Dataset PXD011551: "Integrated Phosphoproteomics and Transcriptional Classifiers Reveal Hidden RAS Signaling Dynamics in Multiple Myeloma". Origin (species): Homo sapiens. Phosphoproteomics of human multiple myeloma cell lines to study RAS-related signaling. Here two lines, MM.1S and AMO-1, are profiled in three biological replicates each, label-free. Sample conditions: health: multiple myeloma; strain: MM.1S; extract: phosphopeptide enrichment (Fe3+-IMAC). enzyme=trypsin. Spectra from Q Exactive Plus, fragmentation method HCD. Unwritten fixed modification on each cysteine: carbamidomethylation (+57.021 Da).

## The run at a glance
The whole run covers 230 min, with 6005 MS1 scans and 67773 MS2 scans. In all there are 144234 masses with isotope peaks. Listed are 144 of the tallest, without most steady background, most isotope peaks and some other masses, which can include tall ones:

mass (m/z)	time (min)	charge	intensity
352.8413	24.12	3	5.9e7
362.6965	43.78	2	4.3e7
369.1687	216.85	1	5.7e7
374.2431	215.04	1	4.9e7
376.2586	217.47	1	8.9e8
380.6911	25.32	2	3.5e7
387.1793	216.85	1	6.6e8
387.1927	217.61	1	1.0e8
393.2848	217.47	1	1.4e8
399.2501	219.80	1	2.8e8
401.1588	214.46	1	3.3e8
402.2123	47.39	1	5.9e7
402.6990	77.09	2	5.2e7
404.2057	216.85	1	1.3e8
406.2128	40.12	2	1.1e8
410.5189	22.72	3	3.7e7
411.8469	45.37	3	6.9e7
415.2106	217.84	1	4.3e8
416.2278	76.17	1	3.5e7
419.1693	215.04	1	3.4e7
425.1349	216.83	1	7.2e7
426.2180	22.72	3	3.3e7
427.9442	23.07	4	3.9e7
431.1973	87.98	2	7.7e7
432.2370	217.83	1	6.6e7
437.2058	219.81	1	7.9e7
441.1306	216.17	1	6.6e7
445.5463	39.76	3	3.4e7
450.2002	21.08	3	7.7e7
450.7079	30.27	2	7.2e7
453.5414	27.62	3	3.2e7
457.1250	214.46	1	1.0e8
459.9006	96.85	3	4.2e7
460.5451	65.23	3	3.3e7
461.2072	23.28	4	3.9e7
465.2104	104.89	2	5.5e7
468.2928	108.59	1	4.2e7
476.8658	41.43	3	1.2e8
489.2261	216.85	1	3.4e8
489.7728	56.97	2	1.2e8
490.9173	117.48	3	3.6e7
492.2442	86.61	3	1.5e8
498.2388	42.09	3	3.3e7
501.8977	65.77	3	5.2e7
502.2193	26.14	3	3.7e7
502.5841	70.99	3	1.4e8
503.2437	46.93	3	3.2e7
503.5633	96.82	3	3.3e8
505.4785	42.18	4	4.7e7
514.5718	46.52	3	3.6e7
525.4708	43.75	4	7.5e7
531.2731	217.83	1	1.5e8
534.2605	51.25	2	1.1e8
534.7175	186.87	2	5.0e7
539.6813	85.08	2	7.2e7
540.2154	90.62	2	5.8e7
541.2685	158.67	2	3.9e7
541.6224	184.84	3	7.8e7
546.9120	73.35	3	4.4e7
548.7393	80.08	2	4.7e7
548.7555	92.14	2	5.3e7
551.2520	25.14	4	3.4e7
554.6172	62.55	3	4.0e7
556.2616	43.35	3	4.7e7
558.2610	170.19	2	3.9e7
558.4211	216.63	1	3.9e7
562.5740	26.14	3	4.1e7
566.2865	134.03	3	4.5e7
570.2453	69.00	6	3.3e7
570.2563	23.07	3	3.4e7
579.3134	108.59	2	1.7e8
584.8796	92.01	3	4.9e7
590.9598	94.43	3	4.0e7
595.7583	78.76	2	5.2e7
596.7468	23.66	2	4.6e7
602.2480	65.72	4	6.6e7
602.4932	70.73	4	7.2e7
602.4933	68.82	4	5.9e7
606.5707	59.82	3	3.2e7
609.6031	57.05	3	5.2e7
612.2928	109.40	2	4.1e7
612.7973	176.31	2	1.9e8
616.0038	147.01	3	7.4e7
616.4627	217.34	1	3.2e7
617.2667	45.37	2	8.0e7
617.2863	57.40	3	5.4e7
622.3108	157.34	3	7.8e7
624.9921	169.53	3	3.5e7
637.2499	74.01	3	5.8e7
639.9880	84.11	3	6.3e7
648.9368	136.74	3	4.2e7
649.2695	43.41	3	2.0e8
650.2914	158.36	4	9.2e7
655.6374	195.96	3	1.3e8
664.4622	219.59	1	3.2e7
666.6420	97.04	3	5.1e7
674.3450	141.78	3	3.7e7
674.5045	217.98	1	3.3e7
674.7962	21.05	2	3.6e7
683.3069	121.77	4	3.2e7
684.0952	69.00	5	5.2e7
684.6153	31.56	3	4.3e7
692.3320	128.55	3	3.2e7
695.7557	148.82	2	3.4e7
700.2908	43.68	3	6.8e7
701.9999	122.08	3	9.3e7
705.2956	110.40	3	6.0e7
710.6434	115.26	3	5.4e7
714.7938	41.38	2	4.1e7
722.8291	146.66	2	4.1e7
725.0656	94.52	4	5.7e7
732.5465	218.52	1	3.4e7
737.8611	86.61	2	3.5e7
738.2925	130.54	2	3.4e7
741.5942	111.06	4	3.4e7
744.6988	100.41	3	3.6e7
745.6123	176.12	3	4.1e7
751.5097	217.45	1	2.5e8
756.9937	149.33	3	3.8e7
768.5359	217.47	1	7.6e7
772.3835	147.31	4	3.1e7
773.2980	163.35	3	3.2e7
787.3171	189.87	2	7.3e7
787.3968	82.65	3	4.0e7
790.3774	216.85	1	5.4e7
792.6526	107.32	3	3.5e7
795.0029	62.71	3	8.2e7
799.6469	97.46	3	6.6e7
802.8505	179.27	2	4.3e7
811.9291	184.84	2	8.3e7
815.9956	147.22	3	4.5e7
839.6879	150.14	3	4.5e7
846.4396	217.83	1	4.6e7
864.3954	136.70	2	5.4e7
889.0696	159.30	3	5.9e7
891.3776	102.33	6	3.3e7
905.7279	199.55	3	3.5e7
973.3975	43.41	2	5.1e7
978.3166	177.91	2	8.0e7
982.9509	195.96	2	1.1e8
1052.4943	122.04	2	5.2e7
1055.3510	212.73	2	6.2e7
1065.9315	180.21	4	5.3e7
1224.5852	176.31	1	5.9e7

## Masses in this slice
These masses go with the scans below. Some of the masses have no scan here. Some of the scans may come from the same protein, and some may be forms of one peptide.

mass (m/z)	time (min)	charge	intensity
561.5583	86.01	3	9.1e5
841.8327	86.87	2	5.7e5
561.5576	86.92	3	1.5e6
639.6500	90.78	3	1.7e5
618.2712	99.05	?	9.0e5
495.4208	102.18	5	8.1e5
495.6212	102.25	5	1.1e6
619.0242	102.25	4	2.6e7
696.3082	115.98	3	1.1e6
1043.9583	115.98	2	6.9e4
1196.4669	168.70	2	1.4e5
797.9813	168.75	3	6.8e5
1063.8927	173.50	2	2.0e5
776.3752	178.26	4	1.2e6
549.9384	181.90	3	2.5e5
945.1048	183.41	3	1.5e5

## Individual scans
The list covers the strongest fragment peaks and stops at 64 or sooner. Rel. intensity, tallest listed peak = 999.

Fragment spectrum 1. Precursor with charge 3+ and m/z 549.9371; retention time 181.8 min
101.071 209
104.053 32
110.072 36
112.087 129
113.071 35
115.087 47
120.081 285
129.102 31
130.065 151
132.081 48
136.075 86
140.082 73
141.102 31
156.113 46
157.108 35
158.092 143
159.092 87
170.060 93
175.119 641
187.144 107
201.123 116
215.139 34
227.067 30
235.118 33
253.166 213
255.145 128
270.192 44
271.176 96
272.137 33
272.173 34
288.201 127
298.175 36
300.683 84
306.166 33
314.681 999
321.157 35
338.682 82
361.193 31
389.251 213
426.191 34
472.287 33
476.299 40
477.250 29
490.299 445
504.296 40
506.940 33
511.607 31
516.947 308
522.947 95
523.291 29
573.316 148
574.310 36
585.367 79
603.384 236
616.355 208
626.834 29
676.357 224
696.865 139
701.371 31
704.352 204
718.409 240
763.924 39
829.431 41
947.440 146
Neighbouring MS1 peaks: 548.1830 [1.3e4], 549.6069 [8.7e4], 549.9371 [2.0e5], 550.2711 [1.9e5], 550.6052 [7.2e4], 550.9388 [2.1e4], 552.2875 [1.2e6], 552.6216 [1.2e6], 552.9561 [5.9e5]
Peak identities:
mz,ion
175.119,y_1
288.201,y_2
389.251,y_3
490.299,y_4
603.384,y_5
718.409,y_6
270.192,b_2
504.296,b_4
157.108,y_1-H2O
158.092,y_1-NH3
271.176,y_2-NH3
472.287,y_4-H2O
585.367,y_5-H2O
253.166,b_2-NH3
573.316,b_5-H3PO4
704.352,b_6-H3PO4
947.440,b_8-H3PO4
476.299,a_4
187.144,int LT-CO
215.139,int LT
101.071,imm Q
104.053,imm M
112.087,imm R-NH3
120.081,imm F
Putative IDs: {"LRSFS[Phospho]MQDLTTIR": "95%"}

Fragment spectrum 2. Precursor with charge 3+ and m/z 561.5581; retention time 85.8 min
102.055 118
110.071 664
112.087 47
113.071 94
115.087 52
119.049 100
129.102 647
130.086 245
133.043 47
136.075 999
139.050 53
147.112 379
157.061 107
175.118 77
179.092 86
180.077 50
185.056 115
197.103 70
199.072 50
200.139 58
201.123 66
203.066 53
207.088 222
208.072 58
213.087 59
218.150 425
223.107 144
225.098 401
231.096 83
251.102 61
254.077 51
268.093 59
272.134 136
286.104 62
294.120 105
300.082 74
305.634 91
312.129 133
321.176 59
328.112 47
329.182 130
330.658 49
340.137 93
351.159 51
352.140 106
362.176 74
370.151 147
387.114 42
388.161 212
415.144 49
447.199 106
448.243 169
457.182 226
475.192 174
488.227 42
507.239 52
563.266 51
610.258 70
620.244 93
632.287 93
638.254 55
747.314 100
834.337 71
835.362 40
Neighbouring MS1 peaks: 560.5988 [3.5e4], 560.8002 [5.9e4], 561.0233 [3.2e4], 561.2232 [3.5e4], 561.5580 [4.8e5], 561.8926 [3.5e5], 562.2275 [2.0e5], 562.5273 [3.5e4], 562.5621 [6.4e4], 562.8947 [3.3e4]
Peak identities:
mz,ion
147.112,y_1
218.150,y_2
448.243,y_4
563.266,y_5
251.102,b_2
388.161,b_3
475.192,b_4
638.254,b_5
129.102,y_1-H2O
130.086,y_1-NH3
200.139,y_2-H2O
201.123,y_2-NH3
329.182,y_3-H2O
632.287,y_6-H3PO4
747.314,y_7-H3PO4
370.151,b_3-H2O
457.182,b_4-H2O
620.244,b_5-H2O
223.107,a_2
447.199,a_4
610.258,a_5
185.056,int SD-H2O
197.103,int SH-CO
203.066,int SD
207.088,int SH-H2O
213.087,int TE-H2O
225.098,int SH
231.096,int TE
294.120,int SHS-H2O
312.129,int SHS
102.055,imm E
110.071,imm H
136.075,imm Y
Putative IDs: {"YSHSYLSDS[Phospho]DTEAK": "60%", "YSHSYLS[Phospho]DSDTEAK": "40%"}

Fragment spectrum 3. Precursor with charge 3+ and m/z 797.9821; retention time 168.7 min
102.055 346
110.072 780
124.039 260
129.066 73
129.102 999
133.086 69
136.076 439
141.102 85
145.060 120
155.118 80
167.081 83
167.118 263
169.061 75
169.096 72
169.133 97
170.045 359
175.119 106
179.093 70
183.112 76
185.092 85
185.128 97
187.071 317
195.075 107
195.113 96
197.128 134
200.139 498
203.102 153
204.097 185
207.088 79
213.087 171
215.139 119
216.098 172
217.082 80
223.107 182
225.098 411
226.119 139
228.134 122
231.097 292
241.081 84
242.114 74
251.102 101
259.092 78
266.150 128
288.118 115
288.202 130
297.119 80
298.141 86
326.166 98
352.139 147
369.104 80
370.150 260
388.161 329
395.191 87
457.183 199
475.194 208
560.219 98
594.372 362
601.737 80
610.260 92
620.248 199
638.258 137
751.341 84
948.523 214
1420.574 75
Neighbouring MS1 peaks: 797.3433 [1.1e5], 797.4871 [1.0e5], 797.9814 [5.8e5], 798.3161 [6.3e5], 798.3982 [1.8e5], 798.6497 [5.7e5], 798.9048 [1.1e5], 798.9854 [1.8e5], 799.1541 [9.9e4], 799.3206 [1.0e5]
Peak identities:
mz,ion
204.097,y_2
251.102,b_2
388.161,b_3
475.194,b_4
638.258,b_5
751.341,b_6
187.071,y_2-NH3
288.118,y_3-NH3
370.150,b_3-H2O
457.183,b_4-H2O
620.248,b_5-H2O
223.107,a_2
610.260,a_5
102.055,imm E
110.072,imm H
136.076,imm Y
Putative IDs: {"YSHSYLS[Phospho]DSDT[Phospho]EAKLTETNA": "15%", "YSHSYLS[Phospho]DS[Phospho]DTEAKLTETNA": "15%", "YSHSYLS[Phospho]DSDTEAKLT[Phospho]ETNA": "15%", "YSHSYLSDS[Phospho]DTEAKLT[Phospho]ETNA": "10%"}

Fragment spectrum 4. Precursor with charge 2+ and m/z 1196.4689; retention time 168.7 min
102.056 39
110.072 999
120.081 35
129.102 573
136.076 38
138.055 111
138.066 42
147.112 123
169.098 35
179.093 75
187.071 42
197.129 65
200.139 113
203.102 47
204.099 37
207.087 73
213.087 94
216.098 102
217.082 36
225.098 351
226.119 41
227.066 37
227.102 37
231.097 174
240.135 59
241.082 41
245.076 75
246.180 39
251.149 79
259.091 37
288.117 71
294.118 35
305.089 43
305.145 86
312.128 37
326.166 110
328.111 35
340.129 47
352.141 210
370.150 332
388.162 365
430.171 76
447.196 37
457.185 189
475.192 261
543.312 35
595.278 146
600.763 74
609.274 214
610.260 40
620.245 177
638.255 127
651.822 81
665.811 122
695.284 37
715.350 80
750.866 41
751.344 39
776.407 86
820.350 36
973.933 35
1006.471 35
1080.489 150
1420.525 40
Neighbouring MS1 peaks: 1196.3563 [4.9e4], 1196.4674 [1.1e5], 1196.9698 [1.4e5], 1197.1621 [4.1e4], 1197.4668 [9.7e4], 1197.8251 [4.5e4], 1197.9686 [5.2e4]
Peak identities:
mz,ion
204.099,y_2
305.145,y_3
776.407,y_7
388.162,b_3
475.192,b_4
638.255,b_5
751.344,b_6
187.071,y_2-NH3
288.117,y_3-NH3
370.150,b_3-H2O
457.185,b_4-H2O
620.245,b_5-H2O
820.350,b_7-H3PO4
447.196,a_4
610.260,a_5
200.139,int AK
203.102,int TE-CO
207.087,int SH-H2O
213.087,int TE-H2O
216.098,int TN
217.082,int DT
225.098,int SH
231.097,int TE
294.118,int SHS-H2O
312.128,int SHS
102.056,imm E
110.072,imm H
136.076,imm Y
Putative IDs: {"YSHSYLS[Phospho]DS[Phospho]DTEAKLTETNA": "45%", "YSHSYLS[Phospho]DSDT[Phospho]EAKLTETNA": "25%", "YSHSYLSDS[Phospho]DT[Phospho]EAKLTETNA": "10%"}

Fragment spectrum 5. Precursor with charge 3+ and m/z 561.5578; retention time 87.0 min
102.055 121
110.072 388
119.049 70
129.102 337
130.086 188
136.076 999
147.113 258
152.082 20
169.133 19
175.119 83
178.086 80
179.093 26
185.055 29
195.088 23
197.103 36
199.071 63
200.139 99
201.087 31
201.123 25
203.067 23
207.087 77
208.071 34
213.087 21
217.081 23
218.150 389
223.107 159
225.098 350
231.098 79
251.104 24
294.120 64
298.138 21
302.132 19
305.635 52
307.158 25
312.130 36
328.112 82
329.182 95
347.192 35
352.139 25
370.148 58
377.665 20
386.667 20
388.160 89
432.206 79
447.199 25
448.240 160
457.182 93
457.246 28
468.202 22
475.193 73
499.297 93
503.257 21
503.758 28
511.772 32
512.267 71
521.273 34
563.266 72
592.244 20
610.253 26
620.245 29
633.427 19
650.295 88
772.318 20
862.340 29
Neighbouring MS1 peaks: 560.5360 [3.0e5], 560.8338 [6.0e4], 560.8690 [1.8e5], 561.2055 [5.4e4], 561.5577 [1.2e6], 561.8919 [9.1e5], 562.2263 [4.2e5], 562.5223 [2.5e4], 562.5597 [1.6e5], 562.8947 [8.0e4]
Peak identities:
mz,ion
147.113,y_1
218.150,y_2
347.192,y_3
448.240,y_4
563.266,y_5
650.295,y_6
251.104,b_2
388.160,b_3
475.193,b_4
129.102,y_1-H2O
130.086,y_1-NH3
200.139,y_2-H2O
201.123,y_2-NH3
329.182,y_3-H2O
370.148,b_3-H2O
457.182,b_4-H2O
620.245,b_5-H2O
468.202,b_8-H3PO4++
223.107,a_2
447.199,a_4
185.055,int DS-H2O
197.103,int SH-CO
199.071,int DT-H2O
201.087,int EA
203.067,int DS
207.087,int SH-H2O
213.087,int TE-H2O
217.081,int DT
225.098,int SH
231.098,int TE
294.120,int SHS-H2O
302.132,int TEA
312.130,int SHS
102.055,imm E
110.072,imm H
136.076,imm Y
Putative IDs: {"YSHSYLS[Phospho]DSDTEAK": "95%"}

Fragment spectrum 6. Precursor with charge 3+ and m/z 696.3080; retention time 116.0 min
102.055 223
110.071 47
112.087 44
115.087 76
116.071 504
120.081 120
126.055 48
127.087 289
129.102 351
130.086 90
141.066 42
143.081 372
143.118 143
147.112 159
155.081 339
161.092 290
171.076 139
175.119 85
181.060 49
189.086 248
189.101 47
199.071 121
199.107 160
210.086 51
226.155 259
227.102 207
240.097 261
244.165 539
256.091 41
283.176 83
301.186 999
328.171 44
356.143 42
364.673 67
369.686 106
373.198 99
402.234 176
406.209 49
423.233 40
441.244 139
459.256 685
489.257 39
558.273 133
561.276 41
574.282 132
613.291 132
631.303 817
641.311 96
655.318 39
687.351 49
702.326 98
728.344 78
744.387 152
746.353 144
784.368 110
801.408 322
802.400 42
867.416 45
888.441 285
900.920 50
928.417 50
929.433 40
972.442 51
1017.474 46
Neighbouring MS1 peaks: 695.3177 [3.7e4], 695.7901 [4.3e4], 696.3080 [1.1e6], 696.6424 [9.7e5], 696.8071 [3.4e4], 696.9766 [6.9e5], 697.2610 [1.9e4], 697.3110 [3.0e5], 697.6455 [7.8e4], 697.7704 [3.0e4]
Peak identities:
mz,ion
147.112,y_1
244.165,y_2
301.186,y_3
402.234,y_4
459.256,y_5
574.282,y_6
631.303,y_7
744.387,y_8
801.408,y_9
888.441,y_10
1017.474,y_11
189.086,b_2
129.102,y_1-H2O
130.086,y_1-NH3
226.155,y_2-H2O
283.176,y_3-H2O
441.244,y_5-H2O
613.291,y_7-H2O
784.368,y_16-NH3++
900.920,y_18-H3PO4++
171.076,b_2-H2O
561.276,b_5-H3PO4
746.353,b_7-H3PO4
161.092,a_2
127.087,int GP-CO
155.081,int GP
199.107,int PE-CO
227.102,int PE
356.143,int PEE
489.257,int FRQG
102.055,imm E
112.087,imm R-NH3
120.081,imm F
Putative IDs: {"STS[Phospho]FRQGPEESGLGDGTGPK": "90%", "S[Phospho]TSFRQGPEESGLGDGTGPK": "5%"}

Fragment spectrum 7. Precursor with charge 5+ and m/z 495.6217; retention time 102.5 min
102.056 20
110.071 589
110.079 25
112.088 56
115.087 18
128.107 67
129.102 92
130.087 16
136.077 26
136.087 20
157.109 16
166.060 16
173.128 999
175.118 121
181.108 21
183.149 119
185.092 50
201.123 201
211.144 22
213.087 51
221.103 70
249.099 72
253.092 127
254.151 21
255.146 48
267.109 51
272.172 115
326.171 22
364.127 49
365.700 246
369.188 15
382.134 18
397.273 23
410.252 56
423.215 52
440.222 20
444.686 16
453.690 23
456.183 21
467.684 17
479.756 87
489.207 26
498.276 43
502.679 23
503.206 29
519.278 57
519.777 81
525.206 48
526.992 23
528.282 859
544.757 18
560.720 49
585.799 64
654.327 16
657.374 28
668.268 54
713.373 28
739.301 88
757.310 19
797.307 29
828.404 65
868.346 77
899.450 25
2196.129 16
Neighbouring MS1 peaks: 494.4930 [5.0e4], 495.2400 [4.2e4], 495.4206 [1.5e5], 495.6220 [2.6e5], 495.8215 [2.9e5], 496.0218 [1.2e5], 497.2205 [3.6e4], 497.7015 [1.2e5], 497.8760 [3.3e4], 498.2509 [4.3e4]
Peak identities:
mz,ion
175.118,y_1
272.172,y_2
365.700,y_6++
423.215,y_7++
479.756,y_8++
528.282,y_9++
585.799,y_10++
654.327,y_11++
201.123,b_2
157.109,y_1-H2O
255.146,y_2-NH3
498.276,y_4-NH3
713.373,y_6-NH3
828.404,y_7-NH3
519.278,y_9-H2O++
254.151,b_3-H2O
173.128,a_2
183.149,int PL-CO
185.092,int PD-CO
211.144,int PL
213.087,int PD
249.099,int EH-H2O
253.092,int HD
267.109,int EH
326.171,int DPL
364.127,int DEH-H2O
369.188,int PDR
382.134,int DEH
440.222,int APDR
102.056,imm E
110.071,imm H
112.088,imm R-NH3
519.777,y_9-H2O++ isotope
Putative IDs: {"SLAPDRS[Phospho]DDEHDPLDNTSRPR picked at isotope +1": "90%"}

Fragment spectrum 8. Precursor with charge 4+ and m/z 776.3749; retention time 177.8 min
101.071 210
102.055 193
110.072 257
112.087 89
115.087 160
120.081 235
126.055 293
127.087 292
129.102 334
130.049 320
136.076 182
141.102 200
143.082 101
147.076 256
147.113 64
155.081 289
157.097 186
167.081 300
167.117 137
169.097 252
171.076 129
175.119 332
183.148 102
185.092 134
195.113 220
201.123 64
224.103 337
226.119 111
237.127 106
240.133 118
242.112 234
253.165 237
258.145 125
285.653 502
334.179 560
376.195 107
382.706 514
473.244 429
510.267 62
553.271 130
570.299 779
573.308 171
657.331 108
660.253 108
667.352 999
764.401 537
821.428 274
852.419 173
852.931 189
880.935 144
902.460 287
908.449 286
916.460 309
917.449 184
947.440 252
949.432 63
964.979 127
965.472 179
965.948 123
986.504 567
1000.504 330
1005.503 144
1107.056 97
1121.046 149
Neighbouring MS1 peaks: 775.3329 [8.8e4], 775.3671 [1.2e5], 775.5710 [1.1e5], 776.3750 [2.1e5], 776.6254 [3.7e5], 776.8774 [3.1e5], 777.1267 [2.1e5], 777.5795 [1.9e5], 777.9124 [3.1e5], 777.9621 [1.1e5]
Peak identities:
mz,ion
175.119,y_1
376.195,y_4
473.244,y_5
237.127,y_5++
570.299,y_6
285.653,y_6++
667.352,y_7
334.179,y_7++
764.401,y_8
382.706,y_8++
821.428,y_9
908.449,y_10
1005.503,y_11
553.271,y_6-NH3
253.165,b_2-NH3
127.087,b_2-NH3++
573.308,b_5-H3PO4
947.440,b_8-H3PO4
852.419,b_15-H3PO4++
880.935,b_16-H3PO4++
916.460,b_17-H3PO4++
964.979,b_18-H3PO4++
1000.504,b_19-H3PO4++
1121.046,b_22-H3PO4++
141.102,int AP-CO
155.081,int GP
157.097,int PS-CO
167.081,int PS-H2O
167.117,int PP-CO
169.097,int AP
185.092,int PS
195.113,int PP
224.103,int PSG-H2O
226.119,int GAP
240.133,int APA
242.112,int PSG
101.071,imm Q
112.087,imm R-NH3
120.081,imm F
Putative IDs: {"LRSFS[Phospho]MQDLTTIRGDGAPAPSGPPPPGSGR": "55%", "LRS[Phospho]FSMQDLTTIRGDGAPAPSGPPPPGSGR": "40%"}

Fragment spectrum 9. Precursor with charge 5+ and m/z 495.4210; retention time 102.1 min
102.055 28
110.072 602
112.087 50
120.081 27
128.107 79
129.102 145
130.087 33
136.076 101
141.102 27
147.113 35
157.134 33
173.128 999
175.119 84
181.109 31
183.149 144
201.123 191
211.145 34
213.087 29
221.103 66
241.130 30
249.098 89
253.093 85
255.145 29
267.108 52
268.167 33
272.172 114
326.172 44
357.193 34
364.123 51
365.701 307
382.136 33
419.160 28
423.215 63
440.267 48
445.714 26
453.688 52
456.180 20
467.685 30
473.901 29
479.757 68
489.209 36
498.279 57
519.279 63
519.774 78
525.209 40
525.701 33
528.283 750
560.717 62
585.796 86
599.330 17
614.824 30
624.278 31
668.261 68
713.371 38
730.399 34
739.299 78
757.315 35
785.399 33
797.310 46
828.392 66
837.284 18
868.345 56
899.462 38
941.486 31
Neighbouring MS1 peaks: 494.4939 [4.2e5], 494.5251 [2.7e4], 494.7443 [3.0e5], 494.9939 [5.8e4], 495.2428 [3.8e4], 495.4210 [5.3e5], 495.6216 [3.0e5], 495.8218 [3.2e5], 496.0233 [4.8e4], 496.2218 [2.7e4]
Peak identities:
mz,ion
175.119,y_1
272.172,y_2
730.399,y_6
365.701,y_6++
423.215,y_7++
479.757,y_8++
528.283,y_9++
585.796,y_10++
201.123,b_2
255.145,y_2-NH3
498.279,y_4-NH3
599.330,y_5-NH3
713.371,y_6-NH3
828.392,y_7-NH3
941.486,y_8-NH3
519.279,y_9-H2O++
519.774,y_9-NH3++
173.128,a_2
183.149,int PL-CO
211.145,int PL
213.087,int PD
249.098,int EH-H2O
253.093,int HD
267.108,int EH
326.172,int DPL
364.123,int DEH-H2O
382.136,int DEH
102.055,imm E
110.072,imm H
112.087,imm R-NH3
Putative IDs: {"SLAPDRS[Phospho]DDEHDPLDNTSRPR": "90%"}

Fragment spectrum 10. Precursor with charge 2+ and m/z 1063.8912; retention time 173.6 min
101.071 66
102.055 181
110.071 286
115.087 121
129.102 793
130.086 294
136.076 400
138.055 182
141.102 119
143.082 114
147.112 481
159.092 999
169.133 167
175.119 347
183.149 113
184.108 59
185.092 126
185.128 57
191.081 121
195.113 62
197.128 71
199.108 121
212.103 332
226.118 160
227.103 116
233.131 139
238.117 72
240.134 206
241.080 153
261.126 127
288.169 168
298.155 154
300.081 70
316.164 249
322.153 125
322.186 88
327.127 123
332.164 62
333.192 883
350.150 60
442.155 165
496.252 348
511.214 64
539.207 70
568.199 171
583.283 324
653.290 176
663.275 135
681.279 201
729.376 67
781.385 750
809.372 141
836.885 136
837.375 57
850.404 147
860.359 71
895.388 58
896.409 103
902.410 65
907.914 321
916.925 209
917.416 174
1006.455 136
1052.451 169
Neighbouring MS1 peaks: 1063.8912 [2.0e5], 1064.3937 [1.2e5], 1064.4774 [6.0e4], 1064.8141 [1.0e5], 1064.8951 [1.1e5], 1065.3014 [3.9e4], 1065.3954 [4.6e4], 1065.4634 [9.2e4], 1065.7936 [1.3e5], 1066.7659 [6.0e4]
Peak identities:
mz,ion
147.112,y_1
333.192,y_2
496.252,y_3
583.283,y_4
781.385,y_6
143.082,b_2
129.102,y_1-H2O
130.086,y_1-NH3
316.164,y_2-NH3
850.404,y_7-H3PO4
860.359,y_15-H3PO4++
212.103,b_3-H3PO4
327.127,b_4-H3PO4
442.155,b_5-H3PO4
115.087,a_2
199.108,int PT
322.153,int YW-CO
350.150,int YW
136.076,imm Y
159.092,imm W
Putative IDs: {"AAS[Phospho]DDGSLKS[Phospho]SS[Phospho]PTSYWK": "45%", "AAS[Phospho]DDGSLKSS[Phospho]S[Phospho]PTSYWK": "20%", "AAS[Phospho]DDGSLKS[Phospho]S[Phospho]SPTSYWK": "10%", "AASDDGSLKS[Phospho]S[Phospho]S[Phospho]PTSYWK": "5%"}

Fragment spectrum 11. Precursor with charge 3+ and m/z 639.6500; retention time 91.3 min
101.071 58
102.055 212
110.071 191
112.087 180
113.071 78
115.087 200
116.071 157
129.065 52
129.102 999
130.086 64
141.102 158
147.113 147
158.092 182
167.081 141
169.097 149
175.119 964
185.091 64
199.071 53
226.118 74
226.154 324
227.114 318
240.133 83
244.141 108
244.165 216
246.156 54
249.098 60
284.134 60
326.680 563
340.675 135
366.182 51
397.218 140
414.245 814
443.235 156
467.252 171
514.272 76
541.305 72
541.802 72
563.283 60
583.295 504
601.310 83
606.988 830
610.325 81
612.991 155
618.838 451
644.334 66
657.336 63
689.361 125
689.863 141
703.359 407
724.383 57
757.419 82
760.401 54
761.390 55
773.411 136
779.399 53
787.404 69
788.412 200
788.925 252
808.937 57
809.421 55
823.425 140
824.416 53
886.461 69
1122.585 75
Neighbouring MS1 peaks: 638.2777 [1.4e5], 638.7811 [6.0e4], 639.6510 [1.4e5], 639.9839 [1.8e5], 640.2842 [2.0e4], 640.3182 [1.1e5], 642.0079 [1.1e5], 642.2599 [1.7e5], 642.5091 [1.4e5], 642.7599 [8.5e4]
Peak identities:
mz,ion
175.119,y_1
246.156,y_2
414.245,y_4
644.334,y_6
757.419,y_7
886.461,y_8
618.838,y_11++
244.141,b_2
443.235,b_5
514.272,b_6
158.092,y_1-NH3
397.218,y_4-NH3
1122.585,y_10-NH3
610.325,y_11-NH3++
724.383,y_14-H3PO4++
788.412,y_16-H3PO4++
227.114,b_2-NH3
284.134,b_3-NH3
583.295,b_7-H3PO4
340.675,b_8-H3PO4++
467.252,b_10-H3PO4++
703.359,b_14-H3PO4++
787.404,b_16-H3PO4++
606.988,parent-H3PO4+++
101.071,int GA-CO
129.065,int GA
141.102,int PA-CO
169.097,int PA
240.133,int PAA
102.055,imm E
112.087,imm R-NH3
Putative IDs: {"SRGAAAS[Phospho]PPRELTEPAAR": "99%"}

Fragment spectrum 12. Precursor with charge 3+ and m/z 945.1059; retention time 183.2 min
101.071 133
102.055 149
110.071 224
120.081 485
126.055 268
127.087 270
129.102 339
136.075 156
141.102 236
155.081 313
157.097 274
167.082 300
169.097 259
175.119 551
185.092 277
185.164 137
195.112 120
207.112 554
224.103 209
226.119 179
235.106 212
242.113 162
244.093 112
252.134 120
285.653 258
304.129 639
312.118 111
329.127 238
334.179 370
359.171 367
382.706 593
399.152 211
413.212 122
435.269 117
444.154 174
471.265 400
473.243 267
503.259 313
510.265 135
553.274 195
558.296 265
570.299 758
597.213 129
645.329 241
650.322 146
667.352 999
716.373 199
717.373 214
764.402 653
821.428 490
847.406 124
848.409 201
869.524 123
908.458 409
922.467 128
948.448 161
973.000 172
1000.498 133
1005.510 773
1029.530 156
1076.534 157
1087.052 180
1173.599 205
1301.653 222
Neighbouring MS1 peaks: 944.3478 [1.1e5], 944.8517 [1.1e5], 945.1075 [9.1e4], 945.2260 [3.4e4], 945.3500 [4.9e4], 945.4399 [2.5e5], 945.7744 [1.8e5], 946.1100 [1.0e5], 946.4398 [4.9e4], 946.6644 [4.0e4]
Peak identities:
mz,ion
175.119,y_1
473.243,y_5
570.299,y_6
285.653,y_6++
667.352,y_7
334.179,y_7++
764.402,y_8
382.706,y_8++
821.428,y_9
908.458,y_10
1005.510,y_11
503.259,y_11++
1173.599,y_13
1301.653,y_15
922.467,y_20++
973.000,y_21++
1029.530,y_22++
1087.052,y_23++
235.106,b_2
359.171,y_4-NH3
553.274,y_6-NH3
650.322,y_7-NH3
304.129,b_3-H3PO4
207.112,a_2
127.087,int GP-CO
141.102,int AP-CO
155.081,int GP
157.097,int PS-CO
167.082,int PS-H2O
169.097,int AP
185.092,int PS
195.112,int PP
224.103,int PSG-H2O
226.119,int GAP
242.113,int PSG
244.093,int QD
252.134,int GPP
101.071,imm Q
120.081,imm F
Putative IDs: {"SFS[Phospho]MQDLTTIRGDGAPAPSGPPPPGSGR": "90%", "S[Phospho]FSMQDLTTIRGDGAPAPSGPPPPGSGR": "5%"}

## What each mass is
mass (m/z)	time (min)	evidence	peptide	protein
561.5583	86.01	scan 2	YSHSYLSDS[Phospho]DTEAK (site uncertain)	MYO18A
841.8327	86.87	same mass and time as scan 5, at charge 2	YSHSYLS[Phospho]DSDTEAK	MYO18A
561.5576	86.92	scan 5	YSHSYLS[Phospho]DSDTEAK	MYO18A
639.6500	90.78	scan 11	SRGAAAS[Phospho]PPRELTEPAAR	DONSON
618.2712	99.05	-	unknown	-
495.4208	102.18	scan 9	SLAPDRS[Phospho]DDEHDPLDNTSRPR	MYO18A
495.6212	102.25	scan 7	SLAPDRS[Phospho]DDEHDPLDNTSRPR picked at isotope +1	MYO18A
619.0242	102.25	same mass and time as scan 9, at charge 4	SLAPDRS[Phospho]DDEHDPLDNTSRPR	MYO18A
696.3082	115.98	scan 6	STS[Phospho]FRQGPEESGLGDGTGPK (site uncertain)	MYO18A
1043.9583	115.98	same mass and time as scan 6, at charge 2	STS[Phospho]FRQGPEESGLGDGTGPK (site uncertain)	MYO18A
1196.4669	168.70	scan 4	YSHSYLS[Phospho]DS[Phospho]DTEAKLTETNA (site uncertain)	MYO18A
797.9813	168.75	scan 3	YSHSYLS[Phospho]DSDT[Phospho]EAKLTETNA (only a guess)	MYO18A, if the peptide is right
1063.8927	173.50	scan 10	AAS[Phospho]DDGSLKS[Phospho]SS[Phospho]PTSYWK (site uncertain)	MYO18A
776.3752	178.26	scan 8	LRSFS[Phospho]MQDLTTIRGDGAPAPSGPPPPGSGR (site uncertain)	REEP1
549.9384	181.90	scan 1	LRSFS[Phospho]MQDLTTIR	REEP1
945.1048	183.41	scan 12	SFS[Phospho]MQDLTTIRGDGAPAPSGPPPPGSGR (site uncertain)	REEP1

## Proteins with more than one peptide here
- Scans 1, 8 and 12: 3 peptides of Receptor expression-enhancing protein 1 (REEP1, Q9H902). These scans cover residues 148-177 of its 201 residues.
- Scans 2, 4, 5, 6, 7, 9 and 10: 5 peptides of Unconventional myosin-XVIIIa (MYO18A, Q92614). These scans cover residues 726-745 and 1996-2054 of its 2054 residues. Scan 3 may belong here too.